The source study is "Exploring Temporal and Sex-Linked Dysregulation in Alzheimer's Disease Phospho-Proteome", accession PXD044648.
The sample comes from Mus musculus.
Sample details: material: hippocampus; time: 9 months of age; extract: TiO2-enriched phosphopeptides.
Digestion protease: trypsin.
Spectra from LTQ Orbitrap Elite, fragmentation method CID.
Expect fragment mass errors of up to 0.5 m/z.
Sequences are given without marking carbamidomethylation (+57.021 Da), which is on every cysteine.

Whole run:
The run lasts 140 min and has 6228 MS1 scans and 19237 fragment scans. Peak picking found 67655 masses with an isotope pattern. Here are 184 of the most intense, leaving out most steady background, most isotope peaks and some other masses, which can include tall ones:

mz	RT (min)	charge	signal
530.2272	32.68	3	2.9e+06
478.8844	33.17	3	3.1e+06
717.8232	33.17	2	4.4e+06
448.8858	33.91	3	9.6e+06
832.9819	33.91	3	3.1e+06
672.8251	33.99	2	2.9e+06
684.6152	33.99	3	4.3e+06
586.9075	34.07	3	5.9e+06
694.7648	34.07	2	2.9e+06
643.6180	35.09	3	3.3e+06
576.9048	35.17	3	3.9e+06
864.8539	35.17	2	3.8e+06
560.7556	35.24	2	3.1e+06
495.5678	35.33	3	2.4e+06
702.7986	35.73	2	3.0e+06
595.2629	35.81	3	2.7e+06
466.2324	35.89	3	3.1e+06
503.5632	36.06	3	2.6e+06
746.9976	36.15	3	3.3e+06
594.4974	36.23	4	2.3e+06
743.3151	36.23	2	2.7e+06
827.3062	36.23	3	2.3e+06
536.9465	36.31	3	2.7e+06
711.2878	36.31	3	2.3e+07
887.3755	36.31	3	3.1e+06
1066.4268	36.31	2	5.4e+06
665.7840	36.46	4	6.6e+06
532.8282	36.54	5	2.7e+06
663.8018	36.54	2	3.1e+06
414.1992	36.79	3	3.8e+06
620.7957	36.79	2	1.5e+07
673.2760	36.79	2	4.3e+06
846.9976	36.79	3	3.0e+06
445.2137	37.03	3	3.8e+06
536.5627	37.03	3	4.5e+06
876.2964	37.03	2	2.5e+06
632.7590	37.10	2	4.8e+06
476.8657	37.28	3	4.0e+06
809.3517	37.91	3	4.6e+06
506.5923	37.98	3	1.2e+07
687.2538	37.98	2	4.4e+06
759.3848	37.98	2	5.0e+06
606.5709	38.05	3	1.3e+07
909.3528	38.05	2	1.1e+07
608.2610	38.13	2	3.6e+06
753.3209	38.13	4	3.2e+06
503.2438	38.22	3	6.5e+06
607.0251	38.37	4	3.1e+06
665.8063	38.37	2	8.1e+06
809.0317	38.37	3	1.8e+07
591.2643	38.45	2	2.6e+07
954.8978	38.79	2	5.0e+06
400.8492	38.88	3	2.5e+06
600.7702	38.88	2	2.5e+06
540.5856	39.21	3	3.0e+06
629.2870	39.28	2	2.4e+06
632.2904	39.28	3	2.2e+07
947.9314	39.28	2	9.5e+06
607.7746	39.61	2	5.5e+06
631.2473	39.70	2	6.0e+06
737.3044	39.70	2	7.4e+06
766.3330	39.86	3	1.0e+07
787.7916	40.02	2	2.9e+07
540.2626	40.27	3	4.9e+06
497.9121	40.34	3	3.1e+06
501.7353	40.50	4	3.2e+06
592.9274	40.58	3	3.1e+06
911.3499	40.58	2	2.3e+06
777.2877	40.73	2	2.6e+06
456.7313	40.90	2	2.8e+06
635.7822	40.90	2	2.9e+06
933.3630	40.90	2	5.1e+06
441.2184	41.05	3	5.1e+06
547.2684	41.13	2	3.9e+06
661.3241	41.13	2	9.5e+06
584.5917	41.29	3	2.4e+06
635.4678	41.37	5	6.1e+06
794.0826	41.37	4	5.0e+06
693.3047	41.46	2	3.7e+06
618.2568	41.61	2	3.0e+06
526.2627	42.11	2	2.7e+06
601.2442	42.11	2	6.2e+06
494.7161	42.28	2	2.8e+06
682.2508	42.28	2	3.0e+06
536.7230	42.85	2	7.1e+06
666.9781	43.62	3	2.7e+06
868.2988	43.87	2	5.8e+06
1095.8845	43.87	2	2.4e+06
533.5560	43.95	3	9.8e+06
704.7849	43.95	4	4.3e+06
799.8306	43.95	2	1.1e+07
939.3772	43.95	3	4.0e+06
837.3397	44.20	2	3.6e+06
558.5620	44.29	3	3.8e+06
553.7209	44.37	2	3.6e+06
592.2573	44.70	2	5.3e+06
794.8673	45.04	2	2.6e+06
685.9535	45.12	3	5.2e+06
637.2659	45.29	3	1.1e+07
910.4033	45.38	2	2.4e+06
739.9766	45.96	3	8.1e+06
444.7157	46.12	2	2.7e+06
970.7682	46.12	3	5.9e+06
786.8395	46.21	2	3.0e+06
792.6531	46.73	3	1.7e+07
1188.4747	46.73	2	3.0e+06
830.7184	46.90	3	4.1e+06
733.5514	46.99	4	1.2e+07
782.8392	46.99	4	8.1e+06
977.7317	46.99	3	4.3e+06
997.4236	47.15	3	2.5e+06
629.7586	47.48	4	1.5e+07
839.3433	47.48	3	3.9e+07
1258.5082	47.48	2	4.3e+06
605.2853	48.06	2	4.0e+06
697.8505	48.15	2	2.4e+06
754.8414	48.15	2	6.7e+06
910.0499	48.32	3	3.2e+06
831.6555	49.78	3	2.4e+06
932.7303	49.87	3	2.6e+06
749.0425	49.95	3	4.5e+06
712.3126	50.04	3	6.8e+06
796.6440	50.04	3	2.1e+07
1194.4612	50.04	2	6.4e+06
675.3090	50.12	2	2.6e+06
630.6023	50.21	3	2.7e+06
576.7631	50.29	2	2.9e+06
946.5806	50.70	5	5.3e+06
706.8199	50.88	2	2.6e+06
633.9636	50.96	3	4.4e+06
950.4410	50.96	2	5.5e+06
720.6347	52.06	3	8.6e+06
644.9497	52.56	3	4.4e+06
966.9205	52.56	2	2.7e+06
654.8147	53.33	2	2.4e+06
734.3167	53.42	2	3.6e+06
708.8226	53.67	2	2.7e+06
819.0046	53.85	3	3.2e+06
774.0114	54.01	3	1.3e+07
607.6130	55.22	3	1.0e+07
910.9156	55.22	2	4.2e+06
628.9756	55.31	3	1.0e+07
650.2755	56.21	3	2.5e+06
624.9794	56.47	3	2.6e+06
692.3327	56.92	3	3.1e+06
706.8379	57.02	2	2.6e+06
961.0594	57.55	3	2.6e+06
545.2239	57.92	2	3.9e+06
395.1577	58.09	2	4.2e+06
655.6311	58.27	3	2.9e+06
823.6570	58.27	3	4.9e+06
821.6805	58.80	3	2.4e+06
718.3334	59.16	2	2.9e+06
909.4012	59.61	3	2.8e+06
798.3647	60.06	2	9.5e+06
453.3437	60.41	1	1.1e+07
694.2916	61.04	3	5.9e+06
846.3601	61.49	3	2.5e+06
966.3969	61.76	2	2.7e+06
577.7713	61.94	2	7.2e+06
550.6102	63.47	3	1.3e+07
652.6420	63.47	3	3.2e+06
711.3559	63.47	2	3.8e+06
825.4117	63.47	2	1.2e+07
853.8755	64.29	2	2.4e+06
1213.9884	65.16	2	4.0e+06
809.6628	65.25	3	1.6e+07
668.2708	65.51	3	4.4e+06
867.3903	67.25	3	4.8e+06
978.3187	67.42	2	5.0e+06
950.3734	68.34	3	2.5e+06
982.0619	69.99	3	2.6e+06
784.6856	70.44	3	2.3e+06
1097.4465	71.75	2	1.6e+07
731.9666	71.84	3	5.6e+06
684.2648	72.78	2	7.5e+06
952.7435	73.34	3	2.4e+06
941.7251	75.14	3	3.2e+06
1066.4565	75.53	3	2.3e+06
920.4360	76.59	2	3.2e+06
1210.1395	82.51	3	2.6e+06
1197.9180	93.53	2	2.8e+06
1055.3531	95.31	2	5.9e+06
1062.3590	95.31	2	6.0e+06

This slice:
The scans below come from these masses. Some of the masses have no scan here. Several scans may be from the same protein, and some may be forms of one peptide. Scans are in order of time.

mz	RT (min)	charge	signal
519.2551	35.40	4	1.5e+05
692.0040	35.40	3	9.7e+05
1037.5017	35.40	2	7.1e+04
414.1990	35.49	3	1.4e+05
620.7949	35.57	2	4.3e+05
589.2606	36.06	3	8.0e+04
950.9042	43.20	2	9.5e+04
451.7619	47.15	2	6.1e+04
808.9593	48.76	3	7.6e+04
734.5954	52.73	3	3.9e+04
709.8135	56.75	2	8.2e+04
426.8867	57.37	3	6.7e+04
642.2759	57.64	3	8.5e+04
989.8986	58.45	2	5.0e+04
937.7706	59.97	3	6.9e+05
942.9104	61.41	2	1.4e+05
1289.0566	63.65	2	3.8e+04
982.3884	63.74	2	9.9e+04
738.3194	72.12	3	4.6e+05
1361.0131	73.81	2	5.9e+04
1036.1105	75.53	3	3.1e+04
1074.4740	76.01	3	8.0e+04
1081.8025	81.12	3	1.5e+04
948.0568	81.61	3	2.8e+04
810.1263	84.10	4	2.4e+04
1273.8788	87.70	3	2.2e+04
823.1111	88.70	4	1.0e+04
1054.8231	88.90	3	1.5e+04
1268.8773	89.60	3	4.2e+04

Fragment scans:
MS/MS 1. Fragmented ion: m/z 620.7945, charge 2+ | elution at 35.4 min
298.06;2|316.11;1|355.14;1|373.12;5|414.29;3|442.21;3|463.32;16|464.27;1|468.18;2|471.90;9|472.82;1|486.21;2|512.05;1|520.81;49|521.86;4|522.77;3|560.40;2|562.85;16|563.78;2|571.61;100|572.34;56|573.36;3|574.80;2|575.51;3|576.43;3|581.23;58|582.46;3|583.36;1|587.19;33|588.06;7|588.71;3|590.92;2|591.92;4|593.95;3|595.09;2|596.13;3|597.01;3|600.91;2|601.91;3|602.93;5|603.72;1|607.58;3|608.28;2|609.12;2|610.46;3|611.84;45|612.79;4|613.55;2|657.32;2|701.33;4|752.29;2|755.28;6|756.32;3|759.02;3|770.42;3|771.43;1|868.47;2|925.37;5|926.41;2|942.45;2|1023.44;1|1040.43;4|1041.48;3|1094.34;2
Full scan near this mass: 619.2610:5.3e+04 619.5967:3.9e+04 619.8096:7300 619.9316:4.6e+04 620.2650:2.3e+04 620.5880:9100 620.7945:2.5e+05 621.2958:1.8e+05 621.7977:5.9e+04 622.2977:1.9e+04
Peak assignments: 571.61 is precursor-H3PO4^2+; 520.81 is y9^2+; 611.84 is precursor-H2O^2+; 463.32 is y8^2+; 471.90 is y9-H3PO4^2+; 755.28 is y6; 925.37 is y8; 1040.43 is y9; 701.33 is b7; 756.32 is y6 13C; 1041.48 is y9 13C; 442.21 is y4-H3PO4; 414.29 is y8-H3PO4^2+; 926.41 is y8 13C; 486.21 is b5; 942.45 is y9-H3PO4; 657.32 is y6-H3PO4
Peptide matches: {"VTDGISKS(ph)PEK": 0.98}
From: Microtubule-associated protein 2 (Map2, P20357)

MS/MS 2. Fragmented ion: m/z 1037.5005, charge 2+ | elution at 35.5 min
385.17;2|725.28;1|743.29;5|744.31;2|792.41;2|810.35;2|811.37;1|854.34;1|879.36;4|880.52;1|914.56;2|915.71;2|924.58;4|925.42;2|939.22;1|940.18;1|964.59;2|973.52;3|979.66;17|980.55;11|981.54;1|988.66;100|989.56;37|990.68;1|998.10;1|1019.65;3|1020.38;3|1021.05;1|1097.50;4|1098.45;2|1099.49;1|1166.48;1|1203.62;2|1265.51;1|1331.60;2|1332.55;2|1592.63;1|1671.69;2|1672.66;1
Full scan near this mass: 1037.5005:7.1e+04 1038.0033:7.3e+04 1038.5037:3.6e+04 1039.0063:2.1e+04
Peak assignments: 988.66 is precursor-H3PO4^2+; 743.29 is y6; 1097.50 is y9; 879.36 is b8-H3PO4; 924.58 is y16-H3PO4^2+; 973.52 is y16^2+; 1098.45 is y9 13C; 1331.60 is b11; 744.31 is y6 13C; 1332.55 is b11 13C; 1671.69 is b14; 792.41 is b7-H2O; 385.17 is y3-H2O; 1166.48 is y10-H3PO4; 1672.66 is b14 13C; 880.52 is b8-H3PO4 13C; 1265.51 is y11-H3PO4
Peptide matches: {"KTQPQKVS(ph)PEQPQDQQK": 0.99}
From: Protein piccolo (Pclo, Q9QYX7)

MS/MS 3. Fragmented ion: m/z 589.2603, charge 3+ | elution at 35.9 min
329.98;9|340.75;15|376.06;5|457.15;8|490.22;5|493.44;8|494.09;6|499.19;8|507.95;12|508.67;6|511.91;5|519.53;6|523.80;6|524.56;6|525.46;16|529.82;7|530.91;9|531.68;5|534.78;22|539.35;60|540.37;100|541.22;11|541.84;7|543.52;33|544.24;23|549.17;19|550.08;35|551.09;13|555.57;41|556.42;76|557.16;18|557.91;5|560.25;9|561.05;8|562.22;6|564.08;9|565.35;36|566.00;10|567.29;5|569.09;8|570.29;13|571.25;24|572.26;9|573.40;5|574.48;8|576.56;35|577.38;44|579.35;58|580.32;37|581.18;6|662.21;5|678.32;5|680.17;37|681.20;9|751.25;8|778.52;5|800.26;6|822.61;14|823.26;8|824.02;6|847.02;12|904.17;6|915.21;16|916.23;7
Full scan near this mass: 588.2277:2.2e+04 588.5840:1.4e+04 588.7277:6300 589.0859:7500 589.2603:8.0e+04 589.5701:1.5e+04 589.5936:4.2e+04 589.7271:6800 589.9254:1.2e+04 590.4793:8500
Peak assignments: -
Peptide matches: unassigned

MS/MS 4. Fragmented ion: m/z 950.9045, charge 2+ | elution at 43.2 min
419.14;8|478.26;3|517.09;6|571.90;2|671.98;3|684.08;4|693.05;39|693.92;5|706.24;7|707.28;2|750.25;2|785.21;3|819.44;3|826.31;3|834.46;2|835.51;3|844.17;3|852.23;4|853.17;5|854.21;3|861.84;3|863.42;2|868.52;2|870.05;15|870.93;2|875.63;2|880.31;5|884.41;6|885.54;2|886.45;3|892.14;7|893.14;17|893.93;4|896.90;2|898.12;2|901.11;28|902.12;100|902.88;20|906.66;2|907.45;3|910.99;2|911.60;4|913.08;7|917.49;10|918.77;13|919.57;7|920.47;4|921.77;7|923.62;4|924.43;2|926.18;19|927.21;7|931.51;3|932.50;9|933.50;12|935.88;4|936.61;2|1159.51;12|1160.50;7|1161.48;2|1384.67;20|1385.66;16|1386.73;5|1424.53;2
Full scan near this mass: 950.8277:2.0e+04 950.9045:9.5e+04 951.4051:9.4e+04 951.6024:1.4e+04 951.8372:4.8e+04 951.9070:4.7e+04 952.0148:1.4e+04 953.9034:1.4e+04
Peak assignments: 902.12 is precursor-H3PO4^2+; 693.05 is y13^2+; 1384.67 is y13; 1385.66 is y13 13C; 1159.51 is y11; 932.50 is y9-NH3; 419.14 is b4-H3PO4; 1160.50 is y11 13C; 517.09 is b4; 931.51 is y9-H2O; 478.26 is y4
Peptide matches: {"S(ph)M(ox)SDPKPLSPTADESSR": 0.55, "SM(ox)S(ph)DPKPLSPTADESSR": 0.35}
The fragments leave the site open.
From: Protein piccolo (Pclo, Q9QYX7)

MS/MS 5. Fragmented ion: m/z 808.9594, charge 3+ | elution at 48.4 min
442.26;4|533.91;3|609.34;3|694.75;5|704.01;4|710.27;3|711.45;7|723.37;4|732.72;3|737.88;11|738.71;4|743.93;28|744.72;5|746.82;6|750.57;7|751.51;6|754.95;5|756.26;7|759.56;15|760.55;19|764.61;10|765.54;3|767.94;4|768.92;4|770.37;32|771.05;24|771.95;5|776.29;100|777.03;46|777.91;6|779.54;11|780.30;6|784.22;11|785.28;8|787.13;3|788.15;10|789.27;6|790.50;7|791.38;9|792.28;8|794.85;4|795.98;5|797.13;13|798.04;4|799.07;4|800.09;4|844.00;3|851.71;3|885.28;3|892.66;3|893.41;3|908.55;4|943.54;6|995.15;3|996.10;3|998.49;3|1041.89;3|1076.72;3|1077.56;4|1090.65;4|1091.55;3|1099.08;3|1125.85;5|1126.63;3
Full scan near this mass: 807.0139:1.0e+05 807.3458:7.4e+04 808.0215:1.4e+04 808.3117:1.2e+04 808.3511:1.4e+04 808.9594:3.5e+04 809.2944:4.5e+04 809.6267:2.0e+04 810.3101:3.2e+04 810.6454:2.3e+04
Peak assignments: 776.29 is precursor-H3PO4^3+; 743.93 is b12^2+; 759.56 is y12^2+; 779.54 is b7; 943.54 is b16-H3PO4^2+; 694.75 is b12-H3PO4^2+; 723.37 is y6; 442.26 is y4
Peptide matches: {"RASYDSVEDS(ph)S(ph)ESENS(ph)PVAR": 0.65, "RASYDSVEDS(ph)SES(ph)ENS(ph)PVAR": 0.10, "RASYDSVEDSS(ph)ES(ph)ENS(ph)PVAR": 0.05}
The fragments leave the site open.
From: Protein piccolo (Pclo, Q9QYX7), if the peptide is right

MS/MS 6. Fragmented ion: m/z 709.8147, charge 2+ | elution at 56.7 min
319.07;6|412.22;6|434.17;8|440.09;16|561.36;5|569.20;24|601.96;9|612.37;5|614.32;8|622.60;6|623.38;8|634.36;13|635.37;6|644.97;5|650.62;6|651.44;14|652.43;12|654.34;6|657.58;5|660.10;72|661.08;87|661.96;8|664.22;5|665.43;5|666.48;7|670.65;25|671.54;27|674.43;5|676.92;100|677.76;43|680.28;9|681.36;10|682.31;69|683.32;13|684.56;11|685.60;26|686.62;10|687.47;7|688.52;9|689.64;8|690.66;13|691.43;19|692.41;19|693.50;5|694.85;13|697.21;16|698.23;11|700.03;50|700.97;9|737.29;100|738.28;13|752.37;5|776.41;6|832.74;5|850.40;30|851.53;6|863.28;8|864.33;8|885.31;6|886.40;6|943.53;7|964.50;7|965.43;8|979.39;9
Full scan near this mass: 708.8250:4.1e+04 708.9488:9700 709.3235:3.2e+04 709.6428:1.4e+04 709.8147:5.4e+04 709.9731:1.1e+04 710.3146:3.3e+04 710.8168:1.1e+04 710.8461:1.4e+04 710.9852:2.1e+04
Peak assignments: 737.29 is y6; 661.08 is precursor-H3PO4^2+; 682.31 is b6; 850.40 is y7; 569.20 is b5; 440.09 is b4; 738.28 is y6 13C; 683.32 is b6 13C; 979.39 is y8; 412.22 is a4; 851.53 is y7 13C; 752.37 is y7-H3PO4; 664.22 is b6-H2O
Peptide matches: {"(pyro)-QNDVEIPS(ph)PTQK": 0.85, "(pyro)-QNDVEIPSPT(ph)QK": 0.05}
The fragments leave the site open.
From: Phosphodiesterase (Pde4b, B1AWC9)

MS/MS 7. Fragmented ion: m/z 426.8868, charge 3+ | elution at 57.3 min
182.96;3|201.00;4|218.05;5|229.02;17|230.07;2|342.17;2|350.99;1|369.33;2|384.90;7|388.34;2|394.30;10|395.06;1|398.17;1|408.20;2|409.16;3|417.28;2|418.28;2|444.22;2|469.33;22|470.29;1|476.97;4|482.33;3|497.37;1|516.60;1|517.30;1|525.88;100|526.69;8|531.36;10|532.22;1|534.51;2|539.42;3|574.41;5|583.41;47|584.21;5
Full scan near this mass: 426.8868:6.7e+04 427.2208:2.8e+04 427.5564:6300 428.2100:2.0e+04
Peak assignments: 525.88 is y9^2+; 583.41 is y10^2+; 469.33 is y8^2+; 229.02 is b2; 531.36 is b9^2+; 394.30 is precursor-H3PO4^3+; 218.05 is y2; 476.97 is y9-H3PO4^2+; 482.33 is b9-H3PO4^2+; 369.33 is b7-H3PO4^2+; 342.17 is b3
Peptide matches: {"IDIGRLS(ph)PEAK": 0.99}
From: Tuberin (Tsc2, Q61037)

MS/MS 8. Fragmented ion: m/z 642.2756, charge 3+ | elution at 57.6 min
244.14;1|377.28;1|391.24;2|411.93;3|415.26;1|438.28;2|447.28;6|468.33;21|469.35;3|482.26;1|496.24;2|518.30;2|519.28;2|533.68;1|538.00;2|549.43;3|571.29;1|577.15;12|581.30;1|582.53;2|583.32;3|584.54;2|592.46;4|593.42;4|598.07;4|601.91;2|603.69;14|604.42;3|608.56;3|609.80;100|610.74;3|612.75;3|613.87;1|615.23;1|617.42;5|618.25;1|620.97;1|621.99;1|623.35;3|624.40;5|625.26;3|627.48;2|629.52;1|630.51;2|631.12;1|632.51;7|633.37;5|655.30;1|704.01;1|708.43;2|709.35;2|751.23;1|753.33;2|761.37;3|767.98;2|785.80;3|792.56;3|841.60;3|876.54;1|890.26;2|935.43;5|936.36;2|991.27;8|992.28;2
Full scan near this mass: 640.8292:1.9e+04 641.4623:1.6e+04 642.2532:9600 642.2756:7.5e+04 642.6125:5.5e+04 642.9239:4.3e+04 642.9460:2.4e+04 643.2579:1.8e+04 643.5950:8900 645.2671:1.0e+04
Peak assignments: 609.80 is precursor-H3PO4^3+; 632.51 is y5; 761.37 is y6; 411.93 is b7-H3PO4^2+; 601.91 is y10-H3PO4^2+; 767.98 is b12^2+; 538.00 is y9-H3PO4^2+
Peptide matches: {"S(ph)RSVDKS(ph)DEELQFPK": 0.75, "SRS(ph)VDKS(ph)DEELQFPK": 0.20}
The fragments leave the site open.
From: Spire type actin nucleation factor 1 (Spire1, A0A5H1ZRL1)

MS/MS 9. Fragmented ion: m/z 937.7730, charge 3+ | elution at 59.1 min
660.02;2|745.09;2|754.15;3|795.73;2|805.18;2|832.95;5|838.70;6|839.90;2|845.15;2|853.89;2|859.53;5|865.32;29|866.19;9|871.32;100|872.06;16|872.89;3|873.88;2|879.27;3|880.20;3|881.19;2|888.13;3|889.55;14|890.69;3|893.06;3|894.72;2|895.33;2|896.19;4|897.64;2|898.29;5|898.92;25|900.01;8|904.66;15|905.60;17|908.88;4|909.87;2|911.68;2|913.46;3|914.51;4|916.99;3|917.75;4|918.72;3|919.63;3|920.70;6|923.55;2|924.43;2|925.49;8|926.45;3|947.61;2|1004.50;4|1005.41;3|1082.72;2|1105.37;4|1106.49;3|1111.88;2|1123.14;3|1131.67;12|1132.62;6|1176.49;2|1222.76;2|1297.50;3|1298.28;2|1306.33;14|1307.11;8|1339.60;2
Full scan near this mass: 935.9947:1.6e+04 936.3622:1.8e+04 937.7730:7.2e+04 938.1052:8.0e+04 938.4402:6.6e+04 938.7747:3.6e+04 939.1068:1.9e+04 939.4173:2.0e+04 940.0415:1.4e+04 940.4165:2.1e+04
Peak assignments: 871.32 is y25^3+ or y26-H3PO4^3+; 905.60 is y18^2+; 904.66 is b17^2+; 1306.33 is y25^2+ or y26-H3PO4^2+; 1131.67 is y22^2+; 1105.37 is y11; 1106.49 is y11 13C
Peptide matches: {"TVPAT(ph)PPRTGS(ph)PLTVATGNDQAATEAK": 0.55, "T(ph)VPATPPRTGS(ph)PLTVATGNDQAATEAK": 0.15, "TVPAT(ph)PPRTGSPLT(ph)VATGNDQAATEAK": 0.10, "TVPATPPRTGS(ph)PLT(ph)VATGNDQAATEAK": 0.05}
The fragments leave the site open.
From: SH3-containing GRB2-like protein 3-interacting protein 1 (Sgip1, Q8VD37)

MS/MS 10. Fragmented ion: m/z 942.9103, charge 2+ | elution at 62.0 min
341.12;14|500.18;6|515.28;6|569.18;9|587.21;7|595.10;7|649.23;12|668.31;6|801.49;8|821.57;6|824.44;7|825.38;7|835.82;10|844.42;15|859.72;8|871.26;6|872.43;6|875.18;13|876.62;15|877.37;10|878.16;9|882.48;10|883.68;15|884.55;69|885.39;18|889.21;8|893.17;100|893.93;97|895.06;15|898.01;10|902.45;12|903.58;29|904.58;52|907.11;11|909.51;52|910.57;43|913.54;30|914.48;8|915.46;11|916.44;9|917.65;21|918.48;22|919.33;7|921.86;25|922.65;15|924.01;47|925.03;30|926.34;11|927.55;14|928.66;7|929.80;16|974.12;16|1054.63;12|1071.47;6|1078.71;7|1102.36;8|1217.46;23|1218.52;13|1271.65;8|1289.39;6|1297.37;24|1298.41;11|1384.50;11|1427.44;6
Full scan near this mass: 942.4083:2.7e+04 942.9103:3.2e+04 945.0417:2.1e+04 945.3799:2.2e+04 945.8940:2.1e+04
Peak assignments: 893.17 is precursor-H3PO4^2+; 904.58 is y8; 1297.37 is y11; 341.12 is y3; 649.23 is y11^2+; 1298.41 is y11 13C; 1384.50 is y12; 882.48 is b9-H3PO4; 569.18 is b6-H2O; 801.49 is y15-H3PO4^2+; 1102.36 is y10-H3PO4; 1271.65 is b12-H2O; 587.21 is b6; 595.10 is y5; 500.18 is b5; 1289.39 is b12; 1071.47 is y9
Peptide matches: {"SPSDLSPES(ph)PVLSS(ph)PPK with an M+1 precursor": 0.50, "SPSDLS(ph)PESPVLSS(ph)PPK with an M+1 precursor": 0.20, "SPSDLSPES(ph)PVLS(ph)SPPK with an M+1 precursor": 0.10, "SPSDLS(ph)PESPVLS(ph)SPPK with an M+1 precursor": 0.05}
The fragments leave the site open.
From: Stathmin-3 (Stmn3, O70166)

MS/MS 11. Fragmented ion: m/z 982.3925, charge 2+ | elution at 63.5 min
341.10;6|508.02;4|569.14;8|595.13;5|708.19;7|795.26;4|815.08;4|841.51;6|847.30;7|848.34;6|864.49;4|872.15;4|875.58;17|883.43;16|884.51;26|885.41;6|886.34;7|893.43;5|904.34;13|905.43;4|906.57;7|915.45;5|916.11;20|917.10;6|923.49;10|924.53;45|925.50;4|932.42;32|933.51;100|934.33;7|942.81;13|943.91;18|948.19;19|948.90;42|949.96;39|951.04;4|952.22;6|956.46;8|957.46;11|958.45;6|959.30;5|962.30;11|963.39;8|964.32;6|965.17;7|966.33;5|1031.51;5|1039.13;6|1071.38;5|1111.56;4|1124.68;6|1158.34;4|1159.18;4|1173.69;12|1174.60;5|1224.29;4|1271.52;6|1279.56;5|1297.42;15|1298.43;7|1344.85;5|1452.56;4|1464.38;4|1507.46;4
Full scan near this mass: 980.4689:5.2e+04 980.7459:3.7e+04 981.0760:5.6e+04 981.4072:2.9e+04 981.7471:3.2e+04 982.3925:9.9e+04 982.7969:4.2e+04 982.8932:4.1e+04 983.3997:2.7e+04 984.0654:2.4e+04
Peak assignments: 933.51 is precursor-H3PO4^2+; 1297.42 is y11; 904.34 is y8; 962.30 is b9-H3PO4; 963.39 is b9-H3PO4 13C; 569.14 is b6-H3PO4; 886.34 is y8-H2O; 1298.43 is y11 13C; 708.19 is y6; 341.10 is y3; 1271.52 is b12-H3PO4; 841.51 is y15-H3PO4^2+; 595.13 is y5; 1071.38 is y9; 893.43 is b8; 1279.56 is y11-H2O; 1158.34 is b11-H3PO4; 905.43 is y8 13C; 795.26 is b8-H3PO4
Peptide matches: {"SPSDLS(ph)PES(ph)PVLSS(ph)PPK": 0.45, "S(ph)PSDLSPES(ph)PVLSS(ph)PPK": 0.35, "SPS(ph)DLSPES(ph)PVLSS(ph)PPK": 0.05, "SPSDLS(ph)PES(ph)PVLS(ph)SPPK": 0.05}
The fragments leave the site open.
From: Stathmin-3 (Stmn3, O70166)

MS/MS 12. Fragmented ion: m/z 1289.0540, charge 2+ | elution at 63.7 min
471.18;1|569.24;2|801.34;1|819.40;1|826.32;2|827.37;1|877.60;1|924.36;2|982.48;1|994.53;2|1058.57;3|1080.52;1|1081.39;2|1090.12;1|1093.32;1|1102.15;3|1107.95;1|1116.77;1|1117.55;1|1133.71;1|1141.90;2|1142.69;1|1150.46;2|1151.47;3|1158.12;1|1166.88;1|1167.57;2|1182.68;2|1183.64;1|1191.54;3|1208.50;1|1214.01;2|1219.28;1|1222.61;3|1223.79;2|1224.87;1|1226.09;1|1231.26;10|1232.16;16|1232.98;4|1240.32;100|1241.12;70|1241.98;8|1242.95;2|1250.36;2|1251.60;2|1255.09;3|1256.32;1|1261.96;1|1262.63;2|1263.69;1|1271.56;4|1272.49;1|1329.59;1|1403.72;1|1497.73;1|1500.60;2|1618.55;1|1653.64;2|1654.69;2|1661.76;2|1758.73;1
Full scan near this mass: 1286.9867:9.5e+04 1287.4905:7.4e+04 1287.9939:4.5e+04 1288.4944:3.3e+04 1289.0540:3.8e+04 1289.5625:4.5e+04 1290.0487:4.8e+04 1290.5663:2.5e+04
Peak assignments: 1240.32 is precursor-H3PO4^2+; 1262.63 is y11-H2O; 826.32 is y8-H3PO4; 1182.68 is y11-H3PO4; 1263.69 is y11-H2O 13C; 1183.64 is y11-H3PO4 13C; 982.48 is y9-H3PO4
Peptide matches: {"YNSPELDEEGYSIRPEEPGS(ph)TK": 0.75, "YNSPELDEEGYSIRPEEPGST(ph)K": 0.25}
The fragments leave the site open.
From: SH3-containing GRB2-like protein 3-interacting protein 1 (Sgip1, Q8VD37)

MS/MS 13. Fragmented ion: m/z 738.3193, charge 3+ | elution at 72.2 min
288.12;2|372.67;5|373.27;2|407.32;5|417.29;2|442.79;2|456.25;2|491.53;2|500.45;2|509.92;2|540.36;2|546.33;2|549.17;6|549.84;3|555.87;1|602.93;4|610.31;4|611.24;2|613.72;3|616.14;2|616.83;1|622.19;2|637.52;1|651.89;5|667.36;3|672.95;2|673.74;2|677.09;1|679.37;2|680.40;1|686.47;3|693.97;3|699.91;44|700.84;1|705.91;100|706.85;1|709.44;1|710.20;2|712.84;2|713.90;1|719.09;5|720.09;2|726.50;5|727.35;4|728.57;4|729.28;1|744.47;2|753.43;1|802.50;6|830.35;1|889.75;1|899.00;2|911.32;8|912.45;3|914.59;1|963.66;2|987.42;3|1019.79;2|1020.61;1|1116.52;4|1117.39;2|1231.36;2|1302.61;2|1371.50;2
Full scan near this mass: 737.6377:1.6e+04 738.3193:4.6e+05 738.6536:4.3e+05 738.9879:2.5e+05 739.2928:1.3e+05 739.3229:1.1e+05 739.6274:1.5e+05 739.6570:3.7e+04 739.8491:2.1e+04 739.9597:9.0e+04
Peak assignments: 705.91 is precursor-H3PO4^3+; 911.32 is y7; 802.50 is y13^2+; 549.17 is y9^2+; 372.67 is y6^2+; 651.89 is b12^2+; 719.09 is y12^2+; 407.32 is y7-H3PO4^2+; 610.31 is b6; 602.93 is b12-H3PO4^2+; 1116.52 is b10; 613.72 is y10^2+; 686.47 is b13-H3PO4^2+; 912.45 is y7 13C; 987.42 is b9; 417.29 is y3; 442.79 is y8-H3PO4^2+; 744.47 is y6; 611.24 is b6 13C; 679.37 is b7-H3PO4; 1117.39 is b10 13C
Peptide matches: {"TPPSNLS(ph)PIEDAS(ph)PTEELR": 0.98}
From: Protein piccolo (Pclo, Q9QYX7) (or a close relative)

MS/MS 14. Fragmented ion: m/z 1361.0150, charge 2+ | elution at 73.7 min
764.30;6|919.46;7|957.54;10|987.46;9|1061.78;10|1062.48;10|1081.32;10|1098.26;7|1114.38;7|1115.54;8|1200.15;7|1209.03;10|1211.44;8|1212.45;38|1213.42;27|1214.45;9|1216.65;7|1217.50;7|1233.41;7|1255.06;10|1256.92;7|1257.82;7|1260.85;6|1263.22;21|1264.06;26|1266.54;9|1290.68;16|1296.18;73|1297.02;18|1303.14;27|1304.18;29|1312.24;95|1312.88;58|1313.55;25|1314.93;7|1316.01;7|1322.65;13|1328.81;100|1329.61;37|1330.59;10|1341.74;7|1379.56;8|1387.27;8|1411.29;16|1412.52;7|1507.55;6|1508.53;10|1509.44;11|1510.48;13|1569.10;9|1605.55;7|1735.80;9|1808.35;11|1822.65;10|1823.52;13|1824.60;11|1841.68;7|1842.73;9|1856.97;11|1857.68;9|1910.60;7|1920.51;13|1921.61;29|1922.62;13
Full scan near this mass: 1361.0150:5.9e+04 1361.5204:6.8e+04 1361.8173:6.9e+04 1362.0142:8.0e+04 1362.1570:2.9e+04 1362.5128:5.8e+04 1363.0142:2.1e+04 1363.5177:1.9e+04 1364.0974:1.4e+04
Peak assignments: 1312.24 is precursor-H3PO4^2+; 1296.18 is b12-H3PO4; 1212.45 is y10; 1921.61 is b17-H2O; 1213.42 is y10 13C; 1297.02 is b12-H3PO4 13C; 1411.29 is b13-H3PO4; 1920.51 is y16; 1922.62 is b17-H2O 13C; 1823.52 is y15; 1824.60 is y15 13C; 1509.44 is b13; 1508.53 is b14-H3PO4; 1822.65 is y16-H3PO4; 1842.73 is b17-H3PO4 13C; 1115.54 is y9; 1114.38 is y10-H3PO4; 1605.55 is y13-H2O; 1841.68 is b17-H3PO4; 764.30 is y6-H2O
Peptide matches: {"SSCSEYSPSIES(ph)DPEGFEIS(ph)PEK": 0.60, "S(ph)SCSEYSPSIESDPEGFEIS(ph)PEK": 0.10, "SSCSEYSPS(ph)IESDPEGFEIS(ph)PEK": 0.05, "SSCSEYS(ph)PSIESDPEGFEIS(ph)PEK": 0.05}
The fragments leave the site open.
From: Protein piccolo (Pclo, Q9QYX7)

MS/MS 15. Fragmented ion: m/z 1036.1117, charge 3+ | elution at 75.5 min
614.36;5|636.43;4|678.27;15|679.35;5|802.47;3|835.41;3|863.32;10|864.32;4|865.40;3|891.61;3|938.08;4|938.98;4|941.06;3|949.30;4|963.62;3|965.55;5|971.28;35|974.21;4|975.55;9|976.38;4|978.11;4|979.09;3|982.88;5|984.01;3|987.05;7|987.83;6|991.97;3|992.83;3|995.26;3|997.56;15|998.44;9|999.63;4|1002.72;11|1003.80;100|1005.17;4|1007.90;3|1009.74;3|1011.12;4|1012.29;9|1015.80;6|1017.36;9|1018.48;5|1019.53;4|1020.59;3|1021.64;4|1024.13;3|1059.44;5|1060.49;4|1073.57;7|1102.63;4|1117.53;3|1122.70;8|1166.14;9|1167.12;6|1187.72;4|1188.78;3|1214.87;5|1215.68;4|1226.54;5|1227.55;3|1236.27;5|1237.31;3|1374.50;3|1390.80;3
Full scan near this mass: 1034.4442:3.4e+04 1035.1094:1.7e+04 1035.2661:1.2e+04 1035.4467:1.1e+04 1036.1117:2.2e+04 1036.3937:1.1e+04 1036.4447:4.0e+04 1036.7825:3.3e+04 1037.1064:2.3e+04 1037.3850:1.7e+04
Peak assignments: 1003.80 is precursor-H3PO4^3+; 678.27 is y6; 863.32 is y8; 1166.14 is b21-H3PO4^2+; 1017.36 is y26^3+; 975.55 is b17-H3PO4^2+; 1059.44 is y10; 1226.54 is y11; 679.35 is y6 13C; 864.32 is y8 13C; 636.43 is b6; 1060.49 is y10 13C; 802.47 is y14^2+; 1374.50 is b12
Peptide matches: {"GRIPIVAQNS(ph)EEES(ph)PLS(ph)PVGQPMGM(ox)AR": 0.45, "GRIPIVAQNS(ph)EEES(ph)PLS(ph)PVGQPM(ox)GMAR": 0.40}
The fragments leave the site open.
From: Protein piccolo (Pclo, Q9QYX7)

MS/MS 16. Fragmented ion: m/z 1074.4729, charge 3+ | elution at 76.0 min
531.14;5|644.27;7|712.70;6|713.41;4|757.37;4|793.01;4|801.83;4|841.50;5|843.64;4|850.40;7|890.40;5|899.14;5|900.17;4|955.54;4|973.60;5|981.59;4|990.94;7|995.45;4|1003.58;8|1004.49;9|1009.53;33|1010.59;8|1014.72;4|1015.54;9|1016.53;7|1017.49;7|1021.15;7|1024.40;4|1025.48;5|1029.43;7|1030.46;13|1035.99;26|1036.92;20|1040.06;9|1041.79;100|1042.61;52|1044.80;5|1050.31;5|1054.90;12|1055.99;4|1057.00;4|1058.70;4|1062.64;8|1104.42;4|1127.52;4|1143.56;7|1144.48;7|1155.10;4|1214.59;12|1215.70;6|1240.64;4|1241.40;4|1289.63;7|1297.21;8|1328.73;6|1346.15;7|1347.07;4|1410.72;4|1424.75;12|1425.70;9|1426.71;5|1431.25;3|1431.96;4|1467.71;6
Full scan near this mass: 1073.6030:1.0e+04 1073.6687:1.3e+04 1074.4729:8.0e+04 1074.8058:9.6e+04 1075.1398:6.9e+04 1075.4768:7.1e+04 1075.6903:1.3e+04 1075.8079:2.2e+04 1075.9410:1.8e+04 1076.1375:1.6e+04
Peak assignments: 1041.79 is precursor-H3PO4^3+; 1054.90 is b19-H3PO4^2+; 1424.75 is y12; 1214.59 is y10; 1004.49 is b17^2+; 1425.70 is y12 13C; 1040.06 is b18^2+; 1015.54 is y8; 1297.21 is b23-H3PO4^2+; 1289.63 is b22^2+; 1143.56 is y9; 850.40 is b15-H3PO4^2+; 644.27 is y5; 1346.15 is b23^2+; 990.94 is b18-H3PO4^2+; 1215.70 is y10 13C; 757.37 is y6; 1410.72 is b24^2+; 1240.64 is b22-H3PO4^2+; 955.54 is b17-H3PO4^2+; 793.01 is y13^2+
Peptide matches: {"S(ph)VVNS(ph)PHHSTQSDTCPLAQEEILEINR": 0.20, "SVVNS(ph)PHHSTQS(ph)DTCPLAQEEILEINR": 0.20, "SVVNS(ph)PHHS(ph)TQSDTCPLAQEEILEINR": 0.15, "SVVNS(ph)PHHST(ph)QSDTCPLAQEEILEINR": 0.10}
The fragments leave the site open.
From: Voltage-gated potassium channel KCNC1 (Kcnc1, P15388), if the peptide is right

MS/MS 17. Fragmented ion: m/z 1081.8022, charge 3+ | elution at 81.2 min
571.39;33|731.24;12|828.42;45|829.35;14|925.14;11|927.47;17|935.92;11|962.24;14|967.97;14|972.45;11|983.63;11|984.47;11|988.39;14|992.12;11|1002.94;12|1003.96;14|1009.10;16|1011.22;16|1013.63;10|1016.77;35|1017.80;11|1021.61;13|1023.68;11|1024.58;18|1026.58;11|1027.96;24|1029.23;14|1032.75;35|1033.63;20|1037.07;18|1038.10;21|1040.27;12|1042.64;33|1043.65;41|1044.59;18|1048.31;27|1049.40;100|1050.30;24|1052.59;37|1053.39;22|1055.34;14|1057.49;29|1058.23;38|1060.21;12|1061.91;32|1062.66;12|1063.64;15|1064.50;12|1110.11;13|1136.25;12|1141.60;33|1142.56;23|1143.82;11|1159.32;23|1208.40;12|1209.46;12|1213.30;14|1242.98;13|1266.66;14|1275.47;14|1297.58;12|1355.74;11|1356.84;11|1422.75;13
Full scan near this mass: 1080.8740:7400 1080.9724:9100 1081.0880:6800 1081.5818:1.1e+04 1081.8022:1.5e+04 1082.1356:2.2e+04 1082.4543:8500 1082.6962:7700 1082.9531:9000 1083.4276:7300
Peak assignments: 1049.40 is precursor-H3PO4^3+; 828.42 is y7 or b8; 1141.60 is y10; 571.39 is y10^2+; 1142.56 is y10 13C; 927.47 is b9; 1011.22 is y17^2+; 1110.11 is y19-H3PO4^2+; 1002.94 is b18-H3PO4^2+; 731.24 is y6; 1026.58 is y18-H3PO4^2+ or y9-H2O
Peptide matches: {"ATTPQLTDVS(ph)EDLDQQS(ph)LPSEPEEALNR": 0.30, "ATT(ph)PQLTDVSEDLDQQS(ph)LPSEPEEALNR": 0.15}
The fragments leave the site open.
From: Reticulophagy regulator 2 (Retreg2, Q6NS82), if the peptide is right

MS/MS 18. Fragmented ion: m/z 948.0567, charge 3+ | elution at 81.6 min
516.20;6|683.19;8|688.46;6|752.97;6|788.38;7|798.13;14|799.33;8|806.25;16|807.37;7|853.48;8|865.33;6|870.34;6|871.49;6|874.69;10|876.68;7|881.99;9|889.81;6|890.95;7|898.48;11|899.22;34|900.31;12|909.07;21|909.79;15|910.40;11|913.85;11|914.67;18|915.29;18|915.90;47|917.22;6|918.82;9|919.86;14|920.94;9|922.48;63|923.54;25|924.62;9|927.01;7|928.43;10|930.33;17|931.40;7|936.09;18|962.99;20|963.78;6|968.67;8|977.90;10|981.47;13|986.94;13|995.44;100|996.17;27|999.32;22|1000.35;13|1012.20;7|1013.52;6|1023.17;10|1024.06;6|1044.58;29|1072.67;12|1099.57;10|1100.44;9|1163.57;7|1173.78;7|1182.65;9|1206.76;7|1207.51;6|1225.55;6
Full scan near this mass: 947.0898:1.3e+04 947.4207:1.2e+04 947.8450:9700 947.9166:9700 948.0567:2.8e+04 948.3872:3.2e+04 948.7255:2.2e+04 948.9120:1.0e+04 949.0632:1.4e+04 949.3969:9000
Peak assignments: 922.48 is y15^2+; 899.22 is y7; 999.32 is b8; 798.13 is y6; 1000.35 is b8 13C; 986.94 is y16^2+; 900.31 is y7 13C; 1023.17 is b17^2+; 1182.65 is y19^2+; 683.19 is y5; 799.33 is y6 13C; 1163.57 is b20-H3PO4^2+; 1012.20 is y8; 1225.55 is b10; 516.20 is y4; 752.97 is y12^2+; 870.34 is b7; 688.46 is y11^2+
Peptide matches: {"TTLYFDEEPELEM(ox)ESLTDS(ph)PEDR": 0.98}
From: Protein piccolo (Pclo, Q9QYX7)

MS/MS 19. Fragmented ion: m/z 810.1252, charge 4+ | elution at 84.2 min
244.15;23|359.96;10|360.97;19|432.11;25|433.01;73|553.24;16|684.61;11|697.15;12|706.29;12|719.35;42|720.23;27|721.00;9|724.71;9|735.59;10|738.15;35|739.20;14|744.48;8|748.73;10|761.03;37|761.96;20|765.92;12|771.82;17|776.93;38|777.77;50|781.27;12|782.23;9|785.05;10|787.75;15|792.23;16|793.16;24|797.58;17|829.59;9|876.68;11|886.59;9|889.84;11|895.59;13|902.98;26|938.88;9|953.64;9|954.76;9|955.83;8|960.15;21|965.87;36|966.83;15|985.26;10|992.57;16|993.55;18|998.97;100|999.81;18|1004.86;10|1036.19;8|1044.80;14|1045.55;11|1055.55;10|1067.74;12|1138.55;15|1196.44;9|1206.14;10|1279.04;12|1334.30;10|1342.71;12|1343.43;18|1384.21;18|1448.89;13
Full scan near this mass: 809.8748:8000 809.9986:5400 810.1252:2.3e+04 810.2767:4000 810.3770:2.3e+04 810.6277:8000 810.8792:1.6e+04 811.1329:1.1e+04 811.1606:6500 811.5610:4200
Peak assignments: -
Peptide matches: none found

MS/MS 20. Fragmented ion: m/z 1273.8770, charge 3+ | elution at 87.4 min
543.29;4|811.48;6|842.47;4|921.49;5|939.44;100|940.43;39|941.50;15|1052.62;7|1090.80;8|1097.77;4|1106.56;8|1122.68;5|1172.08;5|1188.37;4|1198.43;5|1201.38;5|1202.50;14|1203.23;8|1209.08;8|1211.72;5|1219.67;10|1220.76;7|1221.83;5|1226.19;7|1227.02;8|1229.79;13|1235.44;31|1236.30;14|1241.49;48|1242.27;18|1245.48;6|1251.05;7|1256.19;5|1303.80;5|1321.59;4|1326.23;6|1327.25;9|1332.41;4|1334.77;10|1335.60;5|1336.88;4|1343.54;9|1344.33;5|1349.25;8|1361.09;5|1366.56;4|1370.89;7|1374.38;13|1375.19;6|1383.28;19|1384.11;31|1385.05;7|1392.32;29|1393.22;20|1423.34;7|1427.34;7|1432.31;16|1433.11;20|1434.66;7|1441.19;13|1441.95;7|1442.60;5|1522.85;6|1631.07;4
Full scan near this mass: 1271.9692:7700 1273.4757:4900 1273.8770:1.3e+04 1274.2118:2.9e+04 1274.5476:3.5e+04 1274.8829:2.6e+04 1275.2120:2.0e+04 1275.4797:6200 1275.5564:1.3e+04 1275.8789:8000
Peak assignments: 939.44 is y9; 1241.49 is precursor-H3PO4^3+; 940.43 is y9 13C; 1384.11 is b25^2+; 1392.32 is b26-H3PO4^2+; 1432.31 is b26-H2O^2+; 1441.19 is b26^2+; 1219.67 is b12; 1106.56 is b11; 1434.66 is b14; 1052.62 is y10; 1220.76 is b12 13C; 1245.48 is b23^2+; 921.49 is y9-H2O; 543.29 is y5; 842.47 is y8
Peptide matches: {"GHDLSPLASDILTNTS(ph)GS(ph)M(ox)DEGDDYLPPTTPAVEK": 0.25, "GHDLSPLASDILTNT(ph)S(ph)GSM(ox)DEGDDYLPPTTPAVEK": 0.15, "GHDLSPLASDILTNT(ph)SGS(ph)M(ox)DEGDDYLPPTTPAVEK": 0.15}
The fragments leave the site open.
From: Microtubule-associated protein 2 (Map2, P20357), if the peptide is right

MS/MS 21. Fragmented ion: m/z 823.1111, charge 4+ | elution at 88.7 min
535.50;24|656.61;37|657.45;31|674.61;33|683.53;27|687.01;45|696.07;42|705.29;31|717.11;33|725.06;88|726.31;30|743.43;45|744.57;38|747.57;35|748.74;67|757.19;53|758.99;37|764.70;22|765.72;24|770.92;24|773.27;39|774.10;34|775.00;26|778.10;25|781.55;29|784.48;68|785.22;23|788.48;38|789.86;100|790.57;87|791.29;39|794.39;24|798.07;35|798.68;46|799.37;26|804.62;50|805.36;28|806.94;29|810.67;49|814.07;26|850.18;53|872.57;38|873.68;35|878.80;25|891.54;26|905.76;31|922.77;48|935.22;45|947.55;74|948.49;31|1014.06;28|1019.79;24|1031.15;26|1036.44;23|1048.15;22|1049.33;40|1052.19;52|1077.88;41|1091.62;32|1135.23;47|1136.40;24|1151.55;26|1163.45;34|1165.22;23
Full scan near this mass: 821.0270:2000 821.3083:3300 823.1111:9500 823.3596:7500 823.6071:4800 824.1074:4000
Peak assignments: 725.06 is b8; 947.55 is y9; 1135.23 is b12; 798.68 is precursor-H3PO4^4+; 935.22 is b10; 743.43 is y7; 948.49 is y9 13C; 805.36 is y15-H2O^2+; 814.07 is y15^2+; 878.80 is y16^2+; 1136.40 is b12 13C
Peptide matches: {"SAPPAGDEPLAETES(ph)ES(ph)EAELAGFSPVVDVK with an M+1 precursor": 0.25, "SAPPAGDEPLAET(ph)ESES(ph)EAELAGFSPVVDVK with an M+1 precursor": 0.15, "S(ph)APPAGDEPLAETESES(ph)EAELAGFSPVVDVK with an M+1 precursor": 0.10, "SAPPAGDEPLAET(ph)ES(ph)ESEAELAGFSPVVDVK with an M+1 precursor": 0.10}
The fragments leave the site open.
From: Reticulophagy regulator 2 (Retreg2, Q6NS82), if the peptide is right

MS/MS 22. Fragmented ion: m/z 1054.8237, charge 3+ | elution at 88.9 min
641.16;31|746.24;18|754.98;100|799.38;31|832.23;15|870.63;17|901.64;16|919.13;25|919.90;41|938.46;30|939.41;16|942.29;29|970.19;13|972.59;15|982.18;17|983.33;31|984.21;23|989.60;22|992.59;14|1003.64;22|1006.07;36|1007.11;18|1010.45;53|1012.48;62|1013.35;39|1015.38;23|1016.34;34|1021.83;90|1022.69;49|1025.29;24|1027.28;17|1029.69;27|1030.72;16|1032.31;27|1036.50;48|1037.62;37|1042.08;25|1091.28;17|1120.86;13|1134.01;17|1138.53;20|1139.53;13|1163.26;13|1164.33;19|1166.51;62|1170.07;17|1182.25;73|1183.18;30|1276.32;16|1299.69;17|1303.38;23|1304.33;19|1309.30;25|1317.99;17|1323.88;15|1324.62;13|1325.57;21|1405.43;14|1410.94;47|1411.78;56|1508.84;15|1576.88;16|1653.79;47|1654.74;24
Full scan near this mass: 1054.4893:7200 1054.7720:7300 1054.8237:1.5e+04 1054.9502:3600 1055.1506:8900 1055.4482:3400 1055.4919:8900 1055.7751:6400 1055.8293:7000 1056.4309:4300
Peak assignments: -
Peptide matches: unidentified

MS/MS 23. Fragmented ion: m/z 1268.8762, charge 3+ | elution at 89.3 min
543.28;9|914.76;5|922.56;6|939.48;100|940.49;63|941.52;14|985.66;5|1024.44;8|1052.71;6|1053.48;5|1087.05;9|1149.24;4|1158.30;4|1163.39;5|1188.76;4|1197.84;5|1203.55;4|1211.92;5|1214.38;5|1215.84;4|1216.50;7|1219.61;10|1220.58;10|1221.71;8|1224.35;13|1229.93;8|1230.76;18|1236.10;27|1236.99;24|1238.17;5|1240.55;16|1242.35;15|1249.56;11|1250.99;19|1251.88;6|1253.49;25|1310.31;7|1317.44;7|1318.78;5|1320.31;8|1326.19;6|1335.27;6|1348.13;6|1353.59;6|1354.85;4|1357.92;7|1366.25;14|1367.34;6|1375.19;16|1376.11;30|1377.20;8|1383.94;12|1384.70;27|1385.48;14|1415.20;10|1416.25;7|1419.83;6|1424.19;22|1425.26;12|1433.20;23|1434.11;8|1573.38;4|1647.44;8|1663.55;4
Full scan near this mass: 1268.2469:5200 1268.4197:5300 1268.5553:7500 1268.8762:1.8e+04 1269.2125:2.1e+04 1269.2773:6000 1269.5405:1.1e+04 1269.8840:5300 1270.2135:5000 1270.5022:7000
Peak assignments: 939.48 is y9; 940.49 is y9 13C; 1236.10 is precursor-H3PO4^3+; 1253.49 is y23^2+; 1433.20 is b26^2+; 1366.25 is y25^2+; 1383.94 is b26-H3PO4^2+; 1249.56 is y34^3+; 543.28 is y5; 1087.05 is b20^2+; 1317.44 is y25-H3PO4^2+; 1052.71 is y10; 922.56 is y9-NH3; 1215.84 is y11; 1188.76 is b23-H3PO4^2+
Peptide matches: {"GHDLS(ph)PLASDILTNTSGS(ph)MDEGDDYLPPTTPAVEK with an M+1 precursor": 0.15, "GHDLS(ph)PLASDILTNTS(ph)GSMDEGDDYLPPTTPAVEK with an M+1 precursor": 0.15, "GHDLSPLASDILTNTS(ph)GS(ph)MDEGDDYLPPTTPAVEK with an M+1 precursor": 0.10, "GHDLS(ph)PLASDILTNT(ph)SGSMDEGDDYLPPTTPAVEK with an M+1 precursor": 0.05}
The fragments leave the site open.
From: Microtubule-associated protein 2 (Map2, P20357), if the peptide is right

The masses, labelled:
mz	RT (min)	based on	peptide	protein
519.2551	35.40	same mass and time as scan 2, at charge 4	KTQPQKVS(ph)PEQPQDQQK	Pclo
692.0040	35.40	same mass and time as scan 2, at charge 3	KTQPQKVS(ph)PEQPQDQQK	Pclo
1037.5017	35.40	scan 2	KTQPQKVS(ph)PEQPQDQQK	Pclo
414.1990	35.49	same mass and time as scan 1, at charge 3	VTDGISKS(ph)PEK	Map2
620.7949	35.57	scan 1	VTDGISKS(ph)PEK	Map2
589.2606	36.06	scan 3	unlabelled	-
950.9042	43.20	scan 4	S(ph)M(ox)SDPKPLSPTADESSR (site uncertain)	Pclo
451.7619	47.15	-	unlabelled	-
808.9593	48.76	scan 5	RASYDSVEDS(ph)S(ph)ESENS(ph)PVAR (uncertain)	Pclo, if the peptide is right
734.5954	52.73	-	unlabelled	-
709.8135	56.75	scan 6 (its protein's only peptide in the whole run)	(pyro)-QNDVEIPS(ph)PTQK (site uncertain)	Pde4b (rests on one peptide)
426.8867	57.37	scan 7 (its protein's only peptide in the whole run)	IDIGRLS(ph)PEAK	Tsc2 (rests on one peptide)
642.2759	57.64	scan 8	S(ph)RSVDKS(ph)DEELQFPK (site uncertain)	Spire1
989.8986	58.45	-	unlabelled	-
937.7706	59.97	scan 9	TVPAT(ph)PPRTGS(ph)PLTVATGNDQAATEAK (site uncertain)	Sgip1
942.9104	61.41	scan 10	SPSDLSPES(ph)PVLSS(ph)PPK with an M+1 precursor (site uncertain)	Stmn3
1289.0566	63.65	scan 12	YNSPELDEEGYSIRPEEPGS(ph)TK (site uncertain)	Sgip1
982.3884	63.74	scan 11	SPSDLS(ph)PES(ph)PVLSS(ph)PPK (site uncertain)	Stmn3
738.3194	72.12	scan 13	TPPSNLS(ph)PIEDAS(ph)PTEELR	Pclo (or a close relative)
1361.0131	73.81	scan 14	SSCSEYSPSIES(ph)DPEGFEIS(ph)PEK (site uncertain)	Pclo
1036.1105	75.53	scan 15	GRIPIVAQNS(ph)EEES(ph)PLS(ph)PVGQPMGM(ox)AR (site uncertain)	Pclo
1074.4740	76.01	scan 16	S(ph)VVNS(ph)PHHSTQSDTCPLAQEEILEINR (only a guess)	Kcnc1, if the peptide is right
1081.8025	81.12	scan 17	ATTPQLTDVS(ph)EDLDQQS(ph)LPSEPEEALNR (only a guess)	Retreg2, if the peptide is right
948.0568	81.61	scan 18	TTLYFDEEPELEM(ox)ESLTDS(ph)PEDR	Pclo
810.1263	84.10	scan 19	unlabelled	-
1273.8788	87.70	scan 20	GHDLSPLASDILTNTS(ph)GS(ph)M(ox)DEGDDYLPPTTPAVEK (only a guess)	Map2, if the peptide is right
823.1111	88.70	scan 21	SAPPAGDEPLAETES(ph)ES(ph)EAELAGFSPVVDVK with an M+1 precursor (only a guess)	Retreg2, if the peptide is right
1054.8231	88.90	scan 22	unlabelled	-
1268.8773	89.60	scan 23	GHDLS(ph)PLASDILTNTSGS(ph)MDEGDDYLPPTTPAVEK with an M+1 precursor (only a guess)	Map2, if the peptide is right

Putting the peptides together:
- Scans 2, 4, 13, 14, 15 and 18: 6 peptides of Protein piccolo (Pclo, Q9QYX7). These scans cover residues 1371-1387, 1624-1646, 1760-1778, 1789-1811, 3608-3624 and 4277-4303 of its 5068 residues. 1 of the peptides could also come from a close relative. Scan 5 may belong here too.
- Scans 9 and 12: 2 peptides of SH3-containing GRB2-like protein 3-interacting protein 1 (Sgip1, Q8VD37). These scans cover residues 76-97 and 255-281 of its 806 residues.